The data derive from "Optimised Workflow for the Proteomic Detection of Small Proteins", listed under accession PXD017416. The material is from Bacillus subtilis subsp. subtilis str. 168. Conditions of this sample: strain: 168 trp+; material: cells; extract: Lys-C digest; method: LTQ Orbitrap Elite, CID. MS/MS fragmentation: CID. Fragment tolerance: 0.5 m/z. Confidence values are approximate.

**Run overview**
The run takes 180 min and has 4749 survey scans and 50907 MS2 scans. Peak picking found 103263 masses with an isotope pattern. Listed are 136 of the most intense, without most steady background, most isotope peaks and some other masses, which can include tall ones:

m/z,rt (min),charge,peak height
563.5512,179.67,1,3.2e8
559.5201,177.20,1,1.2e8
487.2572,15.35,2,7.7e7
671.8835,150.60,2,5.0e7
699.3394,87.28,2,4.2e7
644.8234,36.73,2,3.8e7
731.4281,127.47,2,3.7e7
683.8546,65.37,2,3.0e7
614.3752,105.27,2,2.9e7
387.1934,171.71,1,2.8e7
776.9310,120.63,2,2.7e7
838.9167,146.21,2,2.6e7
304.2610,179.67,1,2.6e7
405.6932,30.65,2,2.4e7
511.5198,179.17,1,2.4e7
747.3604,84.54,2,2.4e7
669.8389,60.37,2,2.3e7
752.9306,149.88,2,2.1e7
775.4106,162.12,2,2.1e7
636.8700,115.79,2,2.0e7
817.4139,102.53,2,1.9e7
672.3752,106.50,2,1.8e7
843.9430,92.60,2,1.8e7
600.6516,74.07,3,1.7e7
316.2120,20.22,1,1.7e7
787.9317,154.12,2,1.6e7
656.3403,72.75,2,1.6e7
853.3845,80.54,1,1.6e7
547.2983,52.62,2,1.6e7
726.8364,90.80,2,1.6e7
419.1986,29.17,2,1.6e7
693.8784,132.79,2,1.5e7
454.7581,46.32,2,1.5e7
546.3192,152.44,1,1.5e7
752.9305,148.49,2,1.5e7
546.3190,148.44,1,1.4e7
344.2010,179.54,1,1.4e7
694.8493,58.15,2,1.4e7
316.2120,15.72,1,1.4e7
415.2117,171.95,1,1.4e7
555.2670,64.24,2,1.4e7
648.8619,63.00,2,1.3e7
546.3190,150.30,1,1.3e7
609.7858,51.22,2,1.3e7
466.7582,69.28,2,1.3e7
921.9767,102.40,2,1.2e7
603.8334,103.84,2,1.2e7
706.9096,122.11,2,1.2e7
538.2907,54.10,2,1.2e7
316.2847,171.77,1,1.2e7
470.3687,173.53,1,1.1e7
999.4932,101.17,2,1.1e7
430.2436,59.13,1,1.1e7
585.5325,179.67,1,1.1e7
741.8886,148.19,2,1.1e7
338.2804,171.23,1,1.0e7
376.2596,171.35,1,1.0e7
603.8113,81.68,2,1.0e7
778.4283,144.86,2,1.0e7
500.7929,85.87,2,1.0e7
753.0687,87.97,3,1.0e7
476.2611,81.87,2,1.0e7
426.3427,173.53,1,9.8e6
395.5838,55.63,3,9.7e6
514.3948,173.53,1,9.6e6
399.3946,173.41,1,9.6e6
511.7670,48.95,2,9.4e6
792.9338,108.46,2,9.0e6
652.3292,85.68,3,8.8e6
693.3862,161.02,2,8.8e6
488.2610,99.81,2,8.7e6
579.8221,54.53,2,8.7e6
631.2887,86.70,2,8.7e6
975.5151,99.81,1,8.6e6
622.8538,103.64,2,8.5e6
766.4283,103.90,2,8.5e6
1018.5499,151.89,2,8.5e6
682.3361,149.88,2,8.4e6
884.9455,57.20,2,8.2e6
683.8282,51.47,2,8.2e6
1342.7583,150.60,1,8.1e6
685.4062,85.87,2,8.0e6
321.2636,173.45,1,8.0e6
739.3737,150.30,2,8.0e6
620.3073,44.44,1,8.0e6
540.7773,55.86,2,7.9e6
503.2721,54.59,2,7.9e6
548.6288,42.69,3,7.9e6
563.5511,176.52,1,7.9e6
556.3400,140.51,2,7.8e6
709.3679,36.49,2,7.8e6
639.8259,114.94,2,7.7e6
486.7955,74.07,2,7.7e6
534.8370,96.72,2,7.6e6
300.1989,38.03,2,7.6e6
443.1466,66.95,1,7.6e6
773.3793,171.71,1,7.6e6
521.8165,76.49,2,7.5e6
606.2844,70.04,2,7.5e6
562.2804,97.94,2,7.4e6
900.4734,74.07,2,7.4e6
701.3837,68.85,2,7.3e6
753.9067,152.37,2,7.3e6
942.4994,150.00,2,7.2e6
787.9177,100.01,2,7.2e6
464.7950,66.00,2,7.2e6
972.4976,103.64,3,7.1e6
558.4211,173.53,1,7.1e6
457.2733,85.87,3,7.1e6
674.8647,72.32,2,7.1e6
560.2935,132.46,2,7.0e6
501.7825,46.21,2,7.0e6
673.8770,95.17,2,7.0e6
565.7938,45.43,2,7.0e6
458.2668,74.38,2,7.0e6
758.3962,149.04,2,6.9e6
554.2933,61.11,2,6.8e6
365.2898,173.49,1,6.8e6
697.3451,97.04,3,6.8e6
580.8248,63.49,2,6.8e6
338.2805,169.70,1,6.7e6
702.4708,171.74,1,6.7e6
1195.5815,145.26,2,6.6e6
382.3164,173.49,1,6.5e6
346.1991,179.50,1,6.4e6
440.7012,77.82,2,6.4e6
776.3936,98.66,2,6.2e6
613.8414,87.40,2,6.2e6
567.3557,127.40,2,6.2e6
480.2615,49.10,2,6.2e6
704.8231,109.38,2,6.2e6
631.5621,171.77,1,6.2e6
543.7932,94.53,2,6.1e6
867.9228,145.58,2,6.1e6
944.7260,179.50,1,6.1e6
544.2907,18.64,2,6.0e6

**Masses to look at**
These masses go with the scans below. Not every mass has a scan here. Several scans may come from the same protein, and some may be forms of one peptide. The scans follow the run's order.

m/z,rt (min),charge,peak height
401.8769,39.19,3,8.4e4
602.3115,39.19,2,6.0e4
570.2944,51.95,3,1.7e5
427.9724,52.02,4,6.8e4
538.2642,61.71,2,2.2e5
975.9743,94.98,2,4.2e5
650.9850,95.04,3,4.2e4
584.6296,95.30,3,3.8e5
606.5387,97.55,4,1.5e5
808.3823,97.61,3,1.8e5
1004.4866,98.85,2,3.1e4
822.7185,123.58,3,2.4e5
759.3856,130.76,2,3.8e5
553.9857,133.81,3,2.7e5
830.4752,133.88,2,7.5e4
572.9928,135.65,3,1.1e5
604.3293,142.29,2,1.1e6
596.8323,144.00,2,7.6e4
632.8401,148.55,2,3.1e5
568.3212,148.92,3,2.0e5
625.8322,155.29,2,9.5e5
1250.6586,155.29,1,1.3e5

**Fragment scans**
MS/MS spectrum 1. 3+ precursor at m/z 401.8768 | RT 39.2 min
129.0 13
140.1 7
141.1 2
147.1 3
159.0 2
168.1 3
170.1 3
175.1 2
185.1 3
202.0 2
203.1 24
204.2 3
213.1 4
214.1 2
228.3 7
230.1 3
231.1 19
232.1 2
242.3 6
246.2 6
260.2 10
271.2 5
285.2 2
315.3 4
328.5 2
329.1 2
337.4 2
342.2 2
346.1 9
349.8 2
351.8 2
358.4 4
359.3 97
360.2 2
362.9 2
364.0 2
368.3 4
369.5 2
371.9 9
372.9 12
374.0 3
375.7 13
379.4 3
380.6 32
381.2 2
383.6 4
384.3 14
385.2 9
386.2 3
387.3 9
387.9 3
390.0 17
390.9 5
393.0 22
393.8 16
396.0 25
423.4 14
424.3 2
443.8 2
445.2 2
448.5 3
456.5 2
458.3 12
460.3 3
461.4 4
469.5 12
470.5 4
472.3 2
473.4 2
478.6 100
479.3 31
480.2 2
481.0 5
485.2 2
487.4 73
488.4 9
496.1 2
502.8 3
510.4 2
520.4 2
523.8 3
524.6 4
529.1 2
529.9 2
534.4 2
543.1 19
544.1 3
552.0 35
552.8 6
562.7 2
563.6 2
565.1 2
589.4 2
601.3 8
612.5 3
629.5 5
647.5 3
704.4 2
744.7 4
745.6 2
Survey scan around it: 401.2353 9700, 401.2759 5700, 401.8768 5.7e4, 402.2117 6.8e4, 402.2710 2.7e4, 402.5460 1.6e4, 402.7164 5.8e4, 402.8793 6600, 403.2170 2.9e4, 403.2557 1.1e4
Likeliest peptide: TEQTPWWKK - high
From: Trehalose-6-phosphate hydrolase (treA, P39795)
Ions assigned: {"129.0": "y_1-H2O", "147.1": "y_1", "159.0": "W immonium", "203.1": "a_2", "231.1": "b_2", "359.3": "b_3", "360.2": "b_3 M+1", "372.9": "y_5²⁺", "396.0": "prec-H2O³⁺", "423.4": "y_6²⁺", "460.3": "b_4", "461.4": "y_3", "487.4": "y_7²⁺", "552.0": "y_8²⁺", "647.5": "y_4"}

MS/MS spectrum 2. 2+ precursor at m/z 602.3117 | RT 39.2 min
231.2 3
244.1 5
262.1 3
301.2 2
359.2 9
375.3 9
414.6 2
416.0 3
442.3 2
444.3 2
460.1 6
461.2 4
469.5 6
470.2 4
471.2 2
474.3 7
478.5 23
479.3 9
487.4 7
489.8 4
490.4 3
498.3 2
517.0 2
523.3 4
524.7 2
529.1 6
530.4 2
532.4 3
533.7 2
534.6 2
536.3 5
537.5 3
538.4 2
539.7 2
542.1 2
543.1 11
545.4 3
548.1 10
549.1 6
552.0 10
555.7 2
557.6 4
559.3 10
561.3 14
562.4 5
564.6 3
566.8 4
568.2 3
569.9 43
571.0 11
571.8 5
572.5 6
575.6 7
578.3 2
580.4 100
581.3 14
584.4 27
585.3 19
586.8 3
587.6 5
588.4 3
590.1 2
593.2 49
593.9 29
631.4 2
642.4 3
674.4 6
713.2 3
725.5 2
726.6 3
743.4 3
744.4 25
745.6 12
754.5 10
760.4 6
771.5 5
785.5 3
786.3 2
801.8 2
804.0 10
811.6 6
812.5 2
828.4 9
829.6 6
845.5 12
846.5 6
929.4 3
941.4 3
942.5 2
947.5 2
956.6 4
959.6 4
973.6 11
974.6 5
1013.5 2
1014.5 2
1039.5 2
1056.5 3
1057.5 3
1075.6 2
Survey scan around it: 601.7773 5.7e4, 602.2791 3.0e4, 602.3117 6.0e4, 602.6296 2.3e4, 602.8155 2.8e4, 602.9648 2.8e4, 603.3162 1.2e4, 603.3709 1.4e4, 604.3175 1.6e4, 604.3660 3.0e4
Same neutral mass as scan 1, in a different charge state and at about the same time. The peaks in common include that scan's b_2, b_3, b_4 and y_8²⁺.
Likeliest peptide: TEQTPWWKK - high
From: Trehalose-6-phosphate hydrolase (treA, P39795)
Ions assigned: {"231.2": "b_2", "359.2": "b_3", "442.3": "b_4-H2O", "444.3": "y_3-NH3", "460.1": "b_4", "478.5": "y_7-H2O²⁺", "552.0": "y_8²⁺", "593.2": "prec-H2O²⁺", "743.4": "b_6", "744.4": "y_5", "745.6": "y_5 M+1", "845.5": "y_6", "846.5": "y_6 M+1", "929.4": "b_7", "973.6": "y_7", "974.6": "y_7 M+1", "1039.5": "b_8-H2O"}

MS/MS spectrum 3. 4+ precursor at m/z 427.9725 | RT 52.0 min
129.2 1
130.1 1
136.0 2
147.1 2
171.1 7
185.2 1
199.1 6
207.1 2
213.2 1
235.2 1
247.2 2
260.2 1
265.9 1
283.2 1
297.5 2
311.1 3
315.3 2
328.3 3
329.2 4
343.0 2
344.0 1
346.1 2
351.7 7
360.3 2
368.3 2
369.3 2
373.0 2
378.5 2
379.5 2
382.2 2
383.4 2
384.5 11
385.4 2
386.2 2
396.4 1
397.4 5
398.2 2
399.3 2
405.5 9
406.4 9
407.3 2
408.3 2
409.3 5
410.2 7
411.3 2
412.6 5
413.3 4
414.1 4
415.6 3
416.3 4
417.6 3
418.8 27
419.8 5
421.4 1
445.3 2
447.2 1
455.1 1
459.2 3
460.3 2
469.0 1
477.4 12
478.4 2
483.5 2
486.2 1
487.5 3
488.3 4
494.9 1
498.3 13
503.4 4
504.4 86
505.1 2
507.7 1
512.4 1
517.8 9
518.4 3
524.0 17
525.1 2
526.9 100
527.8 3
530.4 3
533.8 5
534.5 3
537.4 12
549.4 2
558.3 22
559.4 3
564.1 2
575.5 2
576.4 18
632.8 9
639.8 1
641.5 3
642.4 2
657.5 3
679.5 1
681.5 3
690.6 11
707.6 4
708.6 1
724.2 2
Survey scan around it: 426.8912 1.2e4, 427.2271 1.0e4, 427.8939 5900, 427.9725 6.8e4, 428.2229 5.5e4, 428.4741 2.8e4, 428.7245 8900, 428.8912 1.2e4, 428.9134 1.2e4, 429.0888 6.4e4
Likeliest peptide: VVMDLVVNHTSTEHK - high
From: Trehalose-6-phosphate hydrolase (treA, P39795)
Ions assigned: {"171.1": "a_2", "199.1": "b_2", "384.5": "y_10³⁺", "413.3": "y_3", "445.3": "b_4", "477.4": "y_8²⁺", "504.4": "b_9²⁺ or y_13³⁺", "517.8": "y_9-H2O²⁺", "526.9": "y_9²⁺", "537.4": "y_14³⁺", "558.3": "b_5", "559.4": "b_5 M+1", "576.4": "y_10²⁺", "632.8": "y_11²⁺", "657.5": "b_6", "690.6": "y_12²⁺"}

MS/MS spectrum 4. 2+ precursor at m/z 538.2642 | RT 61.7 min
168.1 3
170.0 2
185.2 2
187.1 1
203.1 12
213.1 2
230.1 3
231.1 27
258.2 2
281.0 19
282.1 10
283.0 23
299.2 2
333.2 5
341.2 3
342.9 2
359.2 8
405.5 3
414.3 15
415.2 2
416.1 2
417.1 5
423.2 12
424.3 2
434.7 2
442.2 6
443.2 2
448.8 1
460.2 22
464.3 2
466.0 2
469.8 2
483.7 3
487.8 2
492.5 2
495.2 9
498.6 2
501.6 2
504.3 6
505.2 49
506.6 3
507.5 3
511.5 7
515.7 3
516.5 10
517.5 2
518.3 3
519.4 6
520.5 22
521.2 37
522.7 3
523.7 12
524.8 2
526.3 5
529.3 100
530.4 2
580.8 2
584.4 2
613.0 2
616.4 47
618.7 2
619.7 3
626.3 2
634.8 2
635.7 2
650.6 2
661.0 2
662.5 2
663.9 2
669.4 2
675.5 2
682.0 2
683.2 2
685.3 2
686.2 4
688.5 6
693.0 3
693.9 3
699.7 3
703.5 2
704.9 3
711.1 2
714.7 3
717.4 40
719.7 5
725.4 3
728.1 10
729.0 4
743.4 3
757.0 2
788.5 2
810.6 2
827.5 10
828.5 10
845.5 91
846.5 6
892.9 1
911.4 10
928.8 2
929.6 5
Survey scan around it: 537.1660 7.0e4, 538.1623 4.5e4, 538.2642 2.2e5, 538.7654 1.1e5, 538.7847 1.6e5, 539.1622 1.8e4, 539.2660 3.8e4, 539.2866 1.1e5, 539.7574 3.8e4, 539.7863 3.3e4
Relative to scan 1, the neutral mass is about 128.09 Da lighter. Recurring here: that scan's b_2, b_3 and b_4. Shifted by that mass, divided by the ion's charge: scan 1's y_3 to 333.2 (y_2 here), y_4 to 519.4 (y_3 here), y_7²⁺ to 423.2 (y_6²⁺ here).
Likeliest peptide: TEQTPWWK - high
From: Trehalose-6-phosphate hydrolase (treA, P39795)
Ions assigned: {"203.1": "a_2", "231.1": "b_2", "333.2": "y_2", "341.2": "b_3-H2O", "359.2": "b_3", "414.3": "y_6-H2O²⁺", "423.2": "y_6²⁺", "442.2": "b_4-H2O", "460.2": "b_4", "519.4": "y_3", "529.3": "prec-H2O²⁺", "616.4": "y_4", "717.4": "y_5", "725.4": "b_6-H2O", "743.4": "b_6", "827.5": "y_6-H2O", "845.5": "y_6", "846.5": "y_6 M+1", "911.4": "b_7-H2O", "929.6": "b_7"}

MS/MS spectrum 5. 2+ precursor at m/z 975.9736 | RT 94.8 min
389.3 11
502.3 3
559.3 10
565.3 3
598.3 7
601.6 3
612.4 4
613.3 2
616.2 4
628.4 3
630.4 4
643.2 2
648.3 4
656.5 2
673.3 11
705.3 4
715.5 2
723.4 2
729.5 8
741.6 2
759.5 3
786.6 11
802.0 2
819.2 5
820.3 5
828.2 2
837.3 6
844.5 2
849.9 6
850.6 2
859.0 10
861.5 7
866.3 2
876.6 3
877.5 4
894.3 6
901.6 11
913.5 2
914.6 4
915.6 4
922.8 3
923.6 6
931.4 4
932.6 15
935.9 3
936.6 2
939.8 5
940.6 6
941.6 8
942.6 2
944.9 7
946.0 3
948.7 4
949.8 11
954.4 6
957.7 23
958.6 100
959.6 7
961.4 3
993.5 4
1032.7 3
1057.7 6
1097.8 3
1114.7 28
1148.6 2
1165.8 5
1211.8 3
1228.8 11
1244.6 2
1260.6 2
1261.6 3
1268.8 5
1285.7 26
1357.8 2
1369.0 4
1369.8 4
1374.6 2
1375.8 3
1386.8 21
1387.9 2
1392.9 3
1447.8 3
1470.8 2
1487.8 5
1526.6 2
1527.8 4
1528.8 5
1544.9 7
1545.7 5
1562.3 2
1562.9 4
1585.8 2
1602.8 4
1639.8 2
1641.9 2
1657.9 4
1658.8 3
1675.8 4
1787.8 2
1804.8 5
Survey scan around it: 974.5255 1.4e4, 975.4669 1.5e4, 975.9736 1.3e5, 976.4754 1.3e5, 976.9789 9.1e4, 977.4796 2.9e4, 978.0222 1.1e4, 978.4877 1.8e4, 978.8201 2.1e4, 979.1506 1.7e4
Likeliest peptide: SFNDTTGNGVGDLNGIIEK - high
From: Trehalose-6-phosphate hydrolase (treA, P39795)
Ions assigned: {"389.3": "y_3", "502.3": "y_4", "559.3": "y_5", "565.3": "b_5", "648.3": "b_6-H2O", "656.5": "y_6-NH3", "673.3": "y_6", "705.3": "b_7-H2O", "723.4": "b_7", "786.6": "y_7", "820.3": "b_8-NH3", "837.3": "b_8", "859.0": "y_17²⁺", "877.5": "b_9-NH3", "894.3": "b_9", "901.6": "y_8", "932.6": "y_18²⁺", "940.6": "y_9-H2O", "941.6": "y_9-NH3", "942.6": "y_9-NH3 M+1", "958.6": "y_9", "959.6": "y_9 M+1", "993.5": "b_10", "1057.7": "y_10", "1114.7": "y_11", "1148.6": "b_12-NH3", "1228.8": "y_12", "1260.6": "b_13-H2O", "1261.6": "b_13-NH3", "1268.8": "y_13-NH3", "1285.7": "y_13", "1369.8": "y_14-NH3", "1374.6": "b_14-H2O", "1386.8": "y_14", "1387.9": "y_14 M+1", "1392.9": "b_14", "1470.8": "y_15-NH3", "1487.8": "y_15", "1544.9": "b_16-H2O", "1562.9": "b_16", "1585.8": "y_16-NH3", "1602.8": "y_16", "1657.9": "b_17-H2O", "1675.8": "b_17", "1804.8": "b_18"}

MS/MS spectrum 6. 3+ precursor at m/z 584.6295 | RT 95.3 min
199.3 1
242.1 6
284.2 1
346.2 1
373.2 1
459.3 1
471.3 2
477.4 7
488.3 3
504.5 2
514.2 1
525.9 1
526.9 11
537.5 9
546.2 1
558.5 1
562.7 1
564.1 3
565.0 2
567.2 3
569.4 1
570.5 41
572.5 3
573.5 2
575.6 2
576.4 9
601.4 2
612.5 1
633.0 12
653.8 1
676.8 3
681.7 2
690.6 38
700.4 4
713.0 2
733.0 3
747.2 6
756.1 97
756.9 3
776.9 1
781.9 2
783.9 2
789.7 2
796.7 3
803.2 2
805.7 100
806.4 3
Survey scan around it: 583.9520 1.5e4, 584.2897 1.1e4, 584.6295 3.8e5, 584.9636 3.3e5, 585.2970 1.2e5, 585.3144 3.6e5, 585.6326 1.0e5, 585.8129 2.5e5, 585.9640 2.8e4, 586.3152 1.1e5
Relative to scan 3, the neutral mass is about 43.01 Da heavier. Recurring here: that scan's y_8²⁺, y_9²⁺, y_11²⁺, y_12²⁺ and y_14³⁺. Shifted by that mass: that scan's b_2 to 242.1, b_4 to 488.3, b_6 to 700.4.
Likeliest peptide: (+43.01)-VVMDLVVNHTSTEHK - medium
From: Trehalose-6-phosphate hydrolase (treA, P39795), if the peptide is right
Ions assigned: {"242.1": "b_2", "477.4": "y_8²⁺", "488.3": "b_4", "504.5": "y_13³⁺", "526.9": "y_9²⁺", "537.5": "y_14³⁺", "576.4": "y_10²⁺ or b_10²⁺", "633.0": "y_11²⁺", "690.6": "y_12²⁺", "700.4": "b_6", "756.1": "y_13²⁺", "805.7": "y_14²⁺"}

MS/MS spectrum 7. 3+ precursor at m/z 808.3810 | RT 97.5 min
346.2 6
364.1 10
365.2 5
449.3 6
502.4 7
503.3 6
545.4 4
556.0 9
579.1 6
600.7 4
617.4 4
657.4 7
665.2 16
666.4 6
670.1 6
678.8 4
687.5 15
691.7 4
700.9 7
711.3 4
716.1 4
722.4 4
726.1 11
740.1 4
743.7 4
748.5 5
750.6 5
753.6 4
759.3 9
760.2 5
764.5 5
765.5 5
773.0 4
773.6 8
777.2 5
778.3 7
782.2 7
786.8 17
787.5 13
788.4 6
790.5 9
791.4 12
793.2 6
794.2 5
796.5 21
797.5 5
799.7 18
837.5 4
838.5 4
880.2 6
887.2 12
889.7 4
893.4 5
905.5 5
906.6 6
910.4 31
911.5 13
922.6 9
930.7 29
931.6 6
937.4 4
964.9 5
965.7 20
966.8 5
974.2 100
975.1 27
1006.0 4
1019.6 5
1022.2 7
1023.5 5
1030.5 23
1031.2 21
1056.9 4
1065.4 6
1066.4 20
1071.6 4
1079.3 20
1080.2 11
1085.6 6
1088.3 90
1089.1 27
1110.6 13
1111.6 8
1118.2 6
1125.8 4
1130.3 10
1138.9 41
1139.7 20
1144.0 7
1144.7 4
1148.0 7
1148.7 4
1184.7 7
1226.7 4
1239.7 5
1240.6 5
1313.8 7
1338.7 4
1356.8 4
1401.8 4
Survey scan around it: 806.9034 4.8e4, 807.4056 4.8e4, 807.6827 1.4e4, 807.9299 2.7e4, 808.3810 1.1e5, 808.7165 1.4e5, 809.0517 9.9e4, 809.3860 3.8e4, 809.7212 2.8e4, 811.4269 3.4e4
Likeliest peptide: FTDISSYRDVESLNMYHAFK - high
From: Trehalose-6-phosphate hydrolase (treA, P39795)
Ions assigned: {"364.1": "b_3", "502.4": "y_4", "556.0": "y_9²⁺", "657.4": "b_11²⁺", "665.2": "y_5", "666.4": "y_5 M+1", "700.9": "b_12²⁺", "726.1": "y_18³⁺", "887.2": "y_14²⁺", "910.4": "y_7", "911.5": "y_7 M+1", "930.7": "y_15²⁺", "974.2": "y_16²⁺", "1023.5": "y_8", "1085.6": "b_9", "1088.3": "y_18²⁺", "1110.6": "y_9", "1111.6": "y_9 M+1", "1130.3": "b_19-H2O²⁺ or y_19-NH3²⁺", "1138.9": "y_19²⁺ or b_19²⁺", "1184.7": "b_10", "1239.7": "y_10", "1240.6": "y_10 M+1", "1338.7": "y_11"}

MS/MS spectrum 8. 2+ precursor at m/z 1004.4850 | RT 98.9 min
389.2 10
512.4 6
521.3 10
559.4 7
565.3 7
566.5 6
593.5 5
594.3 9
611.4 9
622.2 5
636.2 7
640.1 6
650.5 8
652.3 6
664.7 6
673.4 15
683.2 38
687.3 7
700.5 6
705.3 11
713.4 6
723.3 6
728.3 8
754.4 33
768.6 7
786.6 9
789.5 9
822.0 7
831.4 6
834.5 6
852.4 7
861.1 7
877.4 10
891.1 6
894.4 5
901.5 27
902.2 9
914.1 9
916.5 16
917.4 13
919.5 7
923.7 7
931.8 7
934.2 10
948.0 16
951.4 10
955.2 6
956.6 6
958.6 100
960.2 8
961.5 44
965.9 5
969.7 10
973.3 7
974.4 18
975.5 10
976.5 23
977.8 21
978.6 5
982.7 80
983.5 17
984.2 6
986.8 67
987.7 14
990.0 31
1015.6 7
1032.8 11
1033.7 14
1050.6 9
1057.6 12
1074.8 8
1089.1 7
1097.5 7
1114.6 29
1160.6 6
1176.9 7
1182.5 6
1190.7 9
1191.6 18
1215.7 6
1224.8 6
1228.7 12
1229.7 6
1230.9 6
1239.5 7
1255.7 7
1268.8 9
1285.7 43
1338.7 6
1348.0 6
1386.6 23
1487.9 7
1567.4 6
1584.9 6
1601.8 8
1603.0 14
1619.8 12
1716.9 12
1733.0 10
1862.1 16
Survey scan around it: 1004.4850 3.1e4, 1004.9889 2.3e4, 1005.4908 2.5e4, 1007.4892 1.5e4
Against scan 5, the neutral mass is about 57.02 Da heavier. The peaks in common include that scan's y_9, y_10, y_11, y_12, y_13, y_14, y_15 and y_16. Moved by the same mass: scan 5's b_5 to 622.2, b_8 to 894.4, b_9 to 951.4, b_10 to 1050.6, b_16 to 1619.8.
Likeliest peptide: (+57.02)-SFNDTTGNGVGDLNGIIEK - low
From: Trehalose-6-phosphate hydrolase (treA, P39795), if the peptide is right
Ions assigned: {"389.2": "y_3 or b_3-NH3", "521.3": "b_4", "559.4": "y_5", "594.3": "a_5", "622.2": "b_5", "673.4": "y_6", "705.3": "b_6-H2O", "723.3": "b_6", "768.6": "y_7-H2O", "786.6": "y_7", "877.4": "b_8-NH3", "894.4": "b_8", "901.5": "y_8", "951.4": "b_9", "958.6": "y_9", "1050.6": "b_10", "1057.6": "y_10", "1114.6": "y_11", "1228.7": "y_12", "1229.7": "y_12 M+1", "1285.7": "y_13", "1386.6": "y_14", "1487.9": "y_15", "1584.9": "y_16-H2O", "1601.8": "b_16-H2O", "1603.0": "y_16", "1619.8": "b_16", "1716.9": "y_17", "1862.1": "b_18"}

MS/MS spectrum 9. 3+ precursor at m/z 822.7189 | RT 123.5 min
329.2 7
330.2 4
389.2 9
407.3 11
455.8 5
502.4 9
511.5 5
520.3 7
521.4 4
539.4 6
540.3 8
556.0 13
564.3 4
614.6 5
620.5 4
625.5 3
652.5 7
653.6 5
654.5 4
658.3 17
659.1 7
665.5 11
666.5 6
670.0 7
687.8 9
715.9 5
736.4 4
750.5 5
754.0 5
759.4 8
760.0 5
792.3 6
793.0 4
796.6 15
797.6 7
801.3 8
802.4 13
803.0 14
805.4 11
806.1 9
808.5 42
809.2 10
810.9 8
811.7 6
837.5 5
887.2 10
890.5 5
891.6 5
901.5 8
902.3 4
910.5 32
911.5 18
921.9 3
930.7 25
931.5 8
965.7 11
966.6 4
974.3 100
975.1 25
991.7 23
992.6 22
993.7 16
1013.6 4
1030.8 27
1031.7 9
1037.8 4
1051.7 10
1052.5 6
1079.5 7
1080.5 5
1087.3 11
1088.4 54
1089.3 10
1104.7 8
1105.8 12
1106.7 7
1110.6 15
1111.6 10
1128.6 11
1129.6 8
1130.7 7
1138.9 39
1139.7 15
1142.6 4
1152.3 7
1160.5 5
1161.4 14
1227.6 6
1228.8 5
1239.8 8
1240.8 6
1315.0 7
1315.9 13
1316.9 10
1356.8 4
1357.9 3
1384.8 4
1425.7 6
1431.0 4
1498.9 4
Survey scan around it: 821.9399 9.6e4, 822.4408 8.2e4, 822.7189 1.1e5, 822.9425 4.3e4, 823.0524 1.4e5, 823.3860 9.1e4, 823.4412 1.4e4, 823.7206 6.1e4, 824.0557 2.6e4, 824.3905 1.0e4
Against scan 7, the neutral mass is about 43.01 Da heavier. The peaks in common include that scan's y_5, y_7, y_9, y_10, y_14²⁺, y_15²⁺, y_16²⁺ and y_18²⁺. Moved by the same mass: scan 7's b_3 to 407.3, b_9 to 1128.6, b_10 to 1227.6.
Likeliest peptide: (+43.01)-FTDISSYRDVESLNMYHAFK - medium
From: Trehalose-6-phosphate hydrolase (treA, P39795), if the peptide is right
Ions assigned: {"389.2": "b_3-H2O", "407.3": "b_3", "455.8": "y_7²⁺", "502.4": "y_4", "520.3": "b_4", "556.0": "y_9²⁺ or b_9-H2O²⁺", "620.5": "y_10²⁺", "665.5": "y_5", "666.5": "y_5 M+1", "687.8": "y_17³⁺", "796.6": "y_6 or y_13-H2O²⁺", "805.4": "y_13²⁺", "887.2": "y_14²⁺", "901.5": "b_15²⁺", "910.5": "y_7", "911.5": "y_7 M+1", "930.7": "y_15²⁺", "974.3": "y_16²⁺", "1013.6": "b_8", "1030.8": "y_17²⁺", "1051.7": "b_17²⁺", "1087.3": "b_18²⁺", "1088.4": "y_18²⁺", "1110.6": "y_9", "1111.6": "y_9 M+1", "1128.6": "b_9", "1129.6": "b_9 M+1", "1138.9": "y_19²⁺", "1227.6": "b_10", "1228.8": "b_10 M+1", "1239.8": "y_10", "1240.8": "y_10 M+1", "1356.8": "b_11", "1357.9": "b_11 M+1", "1425.7": "b_12-H2O"}

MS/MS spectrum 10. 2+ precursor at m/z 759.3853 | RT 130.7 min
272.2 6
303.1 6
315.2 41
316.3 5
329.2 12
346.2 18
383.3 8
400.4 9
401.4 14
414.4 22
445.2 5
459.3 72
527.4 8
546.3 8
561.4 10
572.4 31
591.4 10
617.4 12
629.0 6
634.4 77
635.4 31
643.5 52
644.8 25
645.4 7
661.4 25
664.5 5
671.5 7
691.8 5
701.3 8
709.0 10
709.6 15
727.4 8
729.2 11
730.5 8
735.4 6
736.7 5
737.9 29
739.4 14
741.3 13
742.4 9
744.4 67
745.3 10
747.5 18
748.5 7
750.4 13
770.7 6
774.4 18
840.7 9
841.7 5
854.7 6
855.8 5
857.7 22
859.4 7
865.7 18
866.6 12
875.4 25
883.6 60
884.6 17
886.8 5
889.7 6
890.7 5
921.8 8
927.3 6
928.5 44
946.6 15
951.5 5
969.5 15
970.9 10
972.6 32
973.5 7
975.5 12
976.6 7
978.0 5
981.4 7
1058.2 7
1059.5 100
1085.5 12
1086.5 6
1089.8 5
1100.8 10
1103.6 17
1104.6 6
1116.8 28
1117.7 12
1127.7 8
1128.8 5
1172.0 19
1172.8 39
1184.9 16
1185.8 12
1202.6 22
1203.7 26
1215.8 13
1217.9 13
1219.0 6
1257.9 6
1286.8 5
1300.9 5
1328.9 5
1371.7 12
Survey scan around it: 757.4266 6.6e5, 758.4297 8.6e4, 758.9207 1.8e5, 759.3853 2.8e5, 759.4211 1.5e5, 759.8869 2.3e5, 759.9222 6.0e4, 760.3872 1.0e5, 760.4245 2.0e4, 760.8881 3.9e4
Likeliest peptide: (+43.01)-GMADQDITAILQAK - fairly high
From: Trehalose-6-phosphate hydrolase (treA, P39795)
Ions assigned: {"303.1": "b_3", "329.2": "y_3-NH3", "346.2": "y_3", "459.3": "y_4", "546.3": "b_5", "572.4": "y_5", "643.5": "y_6", "661.4": "b_6", "709.6": "y_13²⁺", "744.4": "y_7", "745.3": "y_7 M+1", "750.4": "prec-H2O²⁺", "774.4": "b_7", "857.7": "y_8", "875.4": "b_8", "928.5": "b_9-H2O", "972.6": "y_9", "973.5": "y_9 M+1", "1059.5": "b_10", "1100.8": "y_10", "1172.8": "b_11", "1215.8": "y_11", "1286.8": "y_12", "1371.7": "b_13"}

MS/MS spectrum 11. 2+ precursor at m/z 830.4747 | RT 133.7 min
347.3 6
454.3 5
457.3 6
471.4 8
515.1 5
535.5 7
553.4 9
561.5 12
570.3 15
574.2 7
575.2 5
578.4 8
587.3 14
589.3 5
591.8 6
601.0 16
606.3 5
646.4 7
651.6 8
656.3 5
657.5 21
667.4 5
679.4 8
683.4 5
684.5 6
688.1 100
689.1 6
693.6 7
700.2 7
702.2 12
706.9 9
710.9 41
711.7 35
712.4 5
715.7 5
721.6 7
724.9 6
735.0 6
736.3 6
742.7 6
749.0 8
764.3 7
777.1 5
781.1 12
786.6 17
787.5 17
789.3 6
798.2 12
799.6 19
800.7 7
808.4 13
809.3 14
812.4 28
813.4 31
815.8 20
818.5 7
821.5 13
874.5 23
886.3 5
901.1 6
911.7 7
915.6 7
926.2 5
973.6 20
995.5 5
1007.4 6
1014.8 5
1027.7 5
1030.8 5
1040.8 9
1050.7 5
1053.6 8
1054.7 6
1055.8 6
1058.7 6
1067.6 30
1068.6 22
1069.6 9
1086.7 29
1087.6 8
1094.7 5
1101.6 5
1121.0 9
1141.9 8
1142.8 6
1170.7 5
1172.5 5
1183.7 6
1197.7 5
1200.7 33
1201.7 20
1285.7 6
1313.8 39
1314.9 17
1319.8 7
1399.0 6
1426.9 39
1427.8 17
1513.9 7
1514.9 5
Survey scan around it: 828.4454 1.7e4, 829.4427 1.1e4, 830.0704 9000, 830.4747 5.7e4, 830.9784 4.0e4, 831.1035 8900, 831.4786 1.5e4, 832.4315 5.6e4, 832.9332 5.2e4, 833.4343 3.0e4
Likeliest peptide: GIDGFRLDVINLISK - high
From: Trehalose-6-phosphate hydrolase (treA, P39795)
Ions assigned: {"347.3": "y_3", "601.0": "b_11²⁺", "646.4": "b_6", "657.5": "b_12²⁺", "688.1": "y_12²⁺", "786.6": "y_7", "821.5": "prec-H2O²⁺", "874.5": "b_8", "973.6": "b_9", "1014.8": "y_9", "1058.7": "a_10", "1086.7": "b_10", "1087.6": "b_10 M+1", "1183.7": "b_11-NH3", "1200.7": "b_11", "1201.7": "b_11 M+1", "1313.8": "b_12", "1314.9": "b_12 M+1", "1426.9": "b_13", "1427.8": "b_13 M+1", "1513.9": "b_14", "1514.9": "b_14 M+1"}

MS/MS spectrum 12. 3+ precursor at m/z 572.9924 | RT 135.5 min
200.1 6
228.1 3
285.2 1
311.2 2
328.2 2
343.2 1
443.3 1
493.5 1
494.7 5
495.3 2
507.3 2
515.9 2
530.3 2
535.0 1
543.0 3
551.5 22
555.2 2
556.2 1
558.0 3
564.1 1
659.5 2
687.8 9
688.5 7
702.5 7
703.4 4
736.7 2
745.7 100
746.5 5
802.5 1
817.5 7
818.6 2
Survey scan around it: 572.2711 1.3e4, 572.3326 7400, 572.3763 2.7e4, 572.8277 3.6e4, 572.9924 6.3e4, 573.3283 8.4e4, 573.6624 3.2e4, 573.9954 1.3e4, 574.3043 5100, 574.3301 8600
Likeliest peptide: (+57.02)-GIDGFRLDVINLISK - very low
From: Trehalose-6-phosphate hydrolase (treA, P39795), if the peptide is right
Ions assigned: {"200.1": "a_2", "228.1": "b_2", "515.9": "b_9²⁺", "659.5": "y_11²⁺", "687.8": "y_12²⁺ or y_6", "745.7": "y_13²⁺"}

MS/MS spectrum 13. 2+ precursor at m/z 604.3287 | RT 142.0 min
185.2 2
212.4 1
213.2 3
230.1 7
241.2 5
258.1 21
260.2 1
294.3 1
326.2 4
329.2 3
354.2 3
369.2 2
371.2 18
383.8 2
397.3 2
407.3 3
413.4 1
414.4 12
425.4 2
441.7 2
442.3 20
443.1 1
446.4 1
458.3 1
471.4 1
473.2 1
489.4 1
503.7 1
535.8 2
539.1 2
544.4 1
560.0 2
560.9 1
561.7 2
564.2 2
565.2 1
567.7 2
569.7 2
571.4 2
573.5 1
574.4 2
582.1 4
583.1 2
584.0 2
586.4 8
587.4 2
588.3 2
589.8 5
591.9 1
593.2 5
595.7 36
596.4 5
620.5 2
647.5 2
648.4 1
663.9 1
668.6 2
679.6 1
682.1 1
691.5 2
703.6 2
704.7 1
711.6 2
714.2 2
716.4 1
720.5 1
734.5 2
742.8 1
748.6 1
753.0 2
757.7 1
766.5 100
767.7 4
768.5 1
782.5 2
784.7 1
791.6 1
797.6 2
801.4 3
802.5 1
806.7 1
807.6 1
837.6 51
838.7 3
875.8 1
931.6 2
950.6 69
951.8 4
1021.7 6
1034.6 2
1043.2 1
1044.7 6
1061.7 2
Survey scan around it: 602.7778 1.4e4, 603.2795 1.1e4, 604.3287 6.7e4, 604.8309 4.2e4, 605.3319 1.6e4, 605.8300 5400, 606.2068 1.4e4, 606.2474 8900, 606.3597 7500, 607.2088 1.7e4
Likeliest peptide: WALAPFDFLK - high
From: Trehalose-6-phosphate hydrolase (treA, P39795)
Ions assigned: {"241.2": "b_2-NH3", "258.1": "b_2", "371.2": "b_3", "407.3": "y_3", "414.4": "a_4", "442.3": "b_4", "595.7": "prec-H2O²⁺", "766.5": "y_6", "767.7": "y_6 M+1", "801.4": "b_7", "802.5": "b_7 M+1", "837.6": "y_7", "838.7": "y_7 M+1", "950.6": "y_8", "951.8": "y_8 M+1", "1021.7": "y_9", "1061.7": "b_9"}

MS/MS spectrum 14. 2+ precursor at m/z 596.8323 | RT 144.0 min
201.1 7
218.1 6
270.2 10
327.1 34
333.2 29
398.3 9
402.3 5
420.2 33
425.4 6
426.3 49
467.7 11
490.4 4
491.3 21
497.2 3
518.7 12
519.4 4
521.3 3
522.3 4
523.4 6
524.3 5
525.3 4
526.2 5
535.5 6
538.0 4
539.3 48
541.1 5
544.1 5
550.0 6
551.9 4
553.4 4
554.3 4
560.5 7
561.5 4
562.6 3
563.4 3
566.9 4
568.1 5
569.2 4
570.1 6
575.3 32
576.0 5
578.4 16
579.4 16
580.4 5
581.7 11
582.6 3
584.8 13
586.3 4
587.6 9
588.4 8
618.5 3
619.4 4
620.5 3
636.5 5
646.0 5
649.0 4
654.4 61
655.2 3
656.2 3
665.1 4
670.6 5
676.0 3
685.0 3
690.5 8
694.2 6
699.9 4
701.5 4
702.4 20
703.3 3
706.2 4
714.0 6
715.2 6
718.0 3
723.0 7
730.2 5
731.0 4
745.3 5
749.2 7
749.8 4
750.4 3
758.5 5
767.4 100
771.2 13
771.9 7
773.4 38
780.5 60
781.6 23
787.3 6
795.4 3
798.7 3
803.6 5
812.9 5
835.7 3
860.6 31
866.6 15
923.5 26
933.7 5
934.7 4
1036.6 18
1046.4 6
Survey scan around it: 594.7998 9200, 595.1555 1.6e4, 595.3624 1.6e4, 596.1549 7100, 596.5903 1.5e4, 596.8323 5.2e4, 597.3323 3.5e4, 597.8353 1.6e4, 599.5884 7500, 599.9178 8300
Likeliest peptide: unknown

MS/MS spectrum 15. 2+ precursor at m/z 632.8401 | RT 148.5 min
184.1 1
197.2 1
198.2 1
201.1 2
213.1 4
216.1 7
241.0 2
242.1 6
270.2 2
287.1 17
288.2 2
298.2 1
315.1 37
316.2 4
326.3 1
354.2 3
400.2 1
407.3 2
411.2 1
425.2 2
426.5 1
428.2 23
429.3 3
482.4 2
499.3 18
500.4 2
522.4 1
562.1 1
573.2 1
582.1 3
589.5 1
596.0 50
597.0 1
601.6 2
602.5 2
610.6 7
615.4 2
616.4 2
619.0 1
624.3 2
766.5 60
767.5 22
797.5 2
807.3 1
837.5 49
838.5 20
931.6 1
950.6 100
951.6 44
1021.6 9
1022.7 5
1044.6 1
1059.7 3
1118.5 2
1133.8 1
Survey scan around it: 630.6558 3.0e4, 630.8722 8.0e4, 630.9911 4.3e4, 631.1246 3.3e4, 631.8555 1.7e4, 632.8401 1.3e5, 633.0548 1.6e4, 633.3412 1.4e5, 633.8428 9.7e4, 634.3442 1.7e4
Compared with scan 13, the neutral mass is about 57.02 Da heavier. The peaks in common include scan 13's y_3, y_6, y_7, y_8 and y_9. Moved by the same mass: that scan's b_2 to 315.1, b_3 to 428.2, b_4 to 499.3, b_9 to 1118.5.
Likeliest peptide: (+57.02)-WALAPFDFLK - fairly high
From: Trehalose-6-phosphate hydrolase (treA, P39795)
Ions assigned: {"216.1": "a_1", "287.1": "a_2", "315.1": "b_2", "407.3": "y_3", "428.2": "b_3", "429.3": "b_3 M+1", "499.3": "b_4", "500.4": "b_4 M+1", "766.5": "y_6", "767.5": "y_6 M+1", "837.5": "y_7", "838.5": "y_7 M+1", "950.6": "y_8", "951.6": "y_8 M+1", "1021.6": "y_9", "1022.7": "y_9 M+1", "1118.5": "b_9"}

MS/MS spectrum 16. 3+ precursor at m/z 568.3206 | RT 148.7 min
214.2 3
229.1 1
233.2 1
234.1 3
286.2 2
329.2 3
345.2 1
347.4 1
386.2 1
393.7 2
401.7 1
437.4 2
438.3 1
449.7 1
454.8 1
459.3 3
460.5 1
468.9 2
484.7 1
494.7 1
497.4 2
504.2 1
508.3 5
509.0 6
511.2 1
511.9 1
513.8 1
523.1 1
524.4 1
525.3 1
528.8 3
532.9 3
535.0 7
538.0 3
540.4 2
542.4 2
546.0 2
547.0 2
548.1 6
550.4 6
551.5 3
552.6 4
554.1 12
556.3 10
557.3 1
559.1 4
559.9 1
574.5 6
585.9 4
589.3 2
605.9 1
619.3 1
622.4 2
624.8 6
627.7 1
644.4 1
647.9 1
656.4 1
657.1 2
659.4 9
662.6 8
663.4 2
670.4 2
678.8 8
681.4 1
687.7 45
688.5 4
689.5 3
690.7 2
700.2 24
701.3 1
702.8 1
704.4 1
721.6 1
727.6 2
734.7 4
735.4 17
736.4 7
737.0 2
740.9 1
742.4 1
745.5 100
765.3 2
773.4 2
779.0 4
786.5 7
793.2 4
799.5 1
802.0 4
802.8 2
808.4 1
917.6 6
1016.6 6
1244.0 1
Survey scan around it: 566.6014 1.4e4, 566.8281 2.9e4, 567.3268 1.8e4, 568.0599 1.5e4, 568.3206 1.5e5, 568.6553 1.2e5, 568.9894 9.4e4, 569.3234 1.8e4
Relative to scan 11, this peptide measures about 43.01 Da heavier. The peaks in common include scan 11's y_7. Shifted by that mass: that scan's b_8 to 917.6, b_9 to 1016.6.
Likeliest peptide: (+43.01)-GIDGFRLDVINLISK - fairly high
From: Trehalose-6-phosphate hydrolase (treA, P39795)
Ions assigned: {"214.2": "b_2", "234.1": "y_2", "329.2": "b_3", "509.0": "b_9²⁺", "556.3": "b_10-H2O²⁺ or y_5-H2O", "574.5": "y_5", "585.9": "y_10²⁺", "659.4": "y_11²⁺", "687.7": "y_12²⁺ or y_6", "735.4": "b_13²⁺", "745.5": "y_13²⁺", "779.0": "b_14²⁺", "786.5": "y_7", "802.0": "y_14²⁺", "917.6": "b_8", "1016.6": "b_9"}

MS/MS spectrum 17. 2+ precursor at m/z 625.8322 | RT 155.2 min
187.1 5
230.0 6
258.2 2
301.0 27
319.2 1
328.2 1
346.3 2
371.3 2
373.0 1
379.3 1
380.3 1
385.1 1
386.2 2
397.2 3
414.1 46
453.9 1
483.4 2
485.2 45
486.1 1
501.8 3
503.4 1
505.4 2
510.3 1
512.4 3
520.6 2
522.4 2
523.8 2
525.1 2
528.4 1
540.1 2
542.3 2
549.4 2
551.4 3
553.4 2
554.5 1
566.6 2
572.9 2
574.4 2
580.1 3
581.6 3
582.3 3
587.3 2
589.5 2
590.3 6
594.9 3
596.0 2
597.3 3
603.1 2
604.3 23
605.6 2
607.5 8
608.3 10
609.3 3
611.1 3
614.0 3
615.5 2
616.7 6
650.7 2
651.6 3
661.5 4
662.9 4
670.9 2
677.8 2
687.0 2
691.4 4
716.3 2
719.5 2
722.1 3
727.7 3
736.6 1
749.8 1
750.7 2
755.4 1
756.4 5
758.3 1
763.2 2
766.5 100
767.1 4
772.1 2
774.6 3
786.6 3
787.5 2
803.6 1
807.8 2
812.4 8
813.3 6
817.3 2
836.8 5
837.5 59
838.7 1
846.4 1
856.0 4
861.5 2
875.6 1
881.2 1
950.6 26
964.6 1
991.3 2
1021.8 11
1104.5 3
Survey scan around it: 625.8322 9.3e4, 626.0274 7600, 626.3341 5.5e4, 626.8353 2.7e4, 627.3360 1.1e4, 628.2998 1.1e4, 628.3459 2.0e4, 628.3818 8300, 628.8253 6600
Compared with scan 15, this peptide measures about 14.02 Da lighter. The peaks in common include that scan's y_6, y_7, y_8 and y_9. Moved by the same mass: that scan's b_2 to 301.0, b_3 to 414.1, b_4 to 485.2, b_9 to 1104.5.
Likeliest peptide: (+43.01)-WALAPFDFLK - fairly high
From: Trehalose-6-phosphate hydrolase (treA, P39795)
Ions assigned: {"230.0": "b_1", "301.0": "b_2", "414.1": "b_3", "485.2": "b_4", "486.1": "b_4 M+1", "582.3": "b_5", "766.5": "y_6", "837.5": "y_7", "838.7": "y_7 M+1", "950.6": "y_8", "991.3": "b_8", "1021.8": "y_9", "1104.5": "b_9"}

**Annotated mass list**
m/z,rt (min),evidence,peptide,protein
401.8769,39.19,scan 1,TEQTPWWKK,treA
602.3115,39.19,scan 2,TEQTPWWKK,treA
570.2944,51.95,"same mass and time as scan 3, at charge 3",VVMDLVVNHTSTEHK,treA
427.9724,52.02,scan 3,VVMDLVVNHTSTEHK,treA
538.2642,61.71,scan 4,TEQTPWWK,treA
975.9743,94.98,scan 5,SFNDTTGNGVGDLNGIIEK,treA
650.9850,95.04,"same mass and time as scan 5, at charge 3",SFNDTTGNGVGDLNGIIEK,treA
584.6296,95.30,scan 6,(+43.01)-VVMDLVVNHTSTEHK (uncertain),"treA, if the peptide is right"
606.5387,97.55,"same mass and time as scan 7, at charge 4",FTDISSYRDVESLNMYHAFK,treA
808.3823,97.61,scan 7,FTDISSYRDVESLNMYHAFK,treA
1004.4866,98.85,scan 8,(+57.02)-SFNDTTGNGVGDLNGIIEK (uncertain),"treA, if the peptide is right"
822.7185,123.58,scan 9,(+43.01)-FTDISSYRDVESLNMYHAFK (uncertain),"treA, if the peptide is right"
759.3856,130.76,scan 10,(+43.01)-GMADQDITAILQAK,treA
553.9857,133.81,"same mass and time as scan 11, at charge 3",GIDGFRLDVINLISK,treA
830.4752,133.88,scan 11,GIDGFRLDVINLISK,treA
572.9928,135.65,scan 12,(+57.02)-GIDGFRLDVINLISK (only a guess),"treA, if the peptide is right"
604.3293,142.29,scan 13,WALAPFDFLK,treA
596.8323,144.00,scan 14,unlabelled,-
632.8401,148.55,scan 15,(+57.02)-WALAPFDFLK,treA
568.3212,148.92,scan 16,(+43.01)-GIDGFRLDVINLISK,treA
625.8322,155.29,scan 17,(+43.01)-WALAPFDFLK,treA
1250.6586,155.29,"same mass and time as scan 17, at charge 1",(+43.01)-WALAPFDFLK,treA

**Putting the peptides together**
- Scans 1, 2, 3, 4, 5, 7, 10, 11, 13, 15, 16 and 17: 8 peptides of Trehalose-6-phosphate hydrolase (treA, P39795). These scans cover residues 3-11, 21-39, 98-112, 196-210, 293-302, 377-396 and 399-412 of its 561 residues. Scans 6, 8, 9 and 12 may belong here too.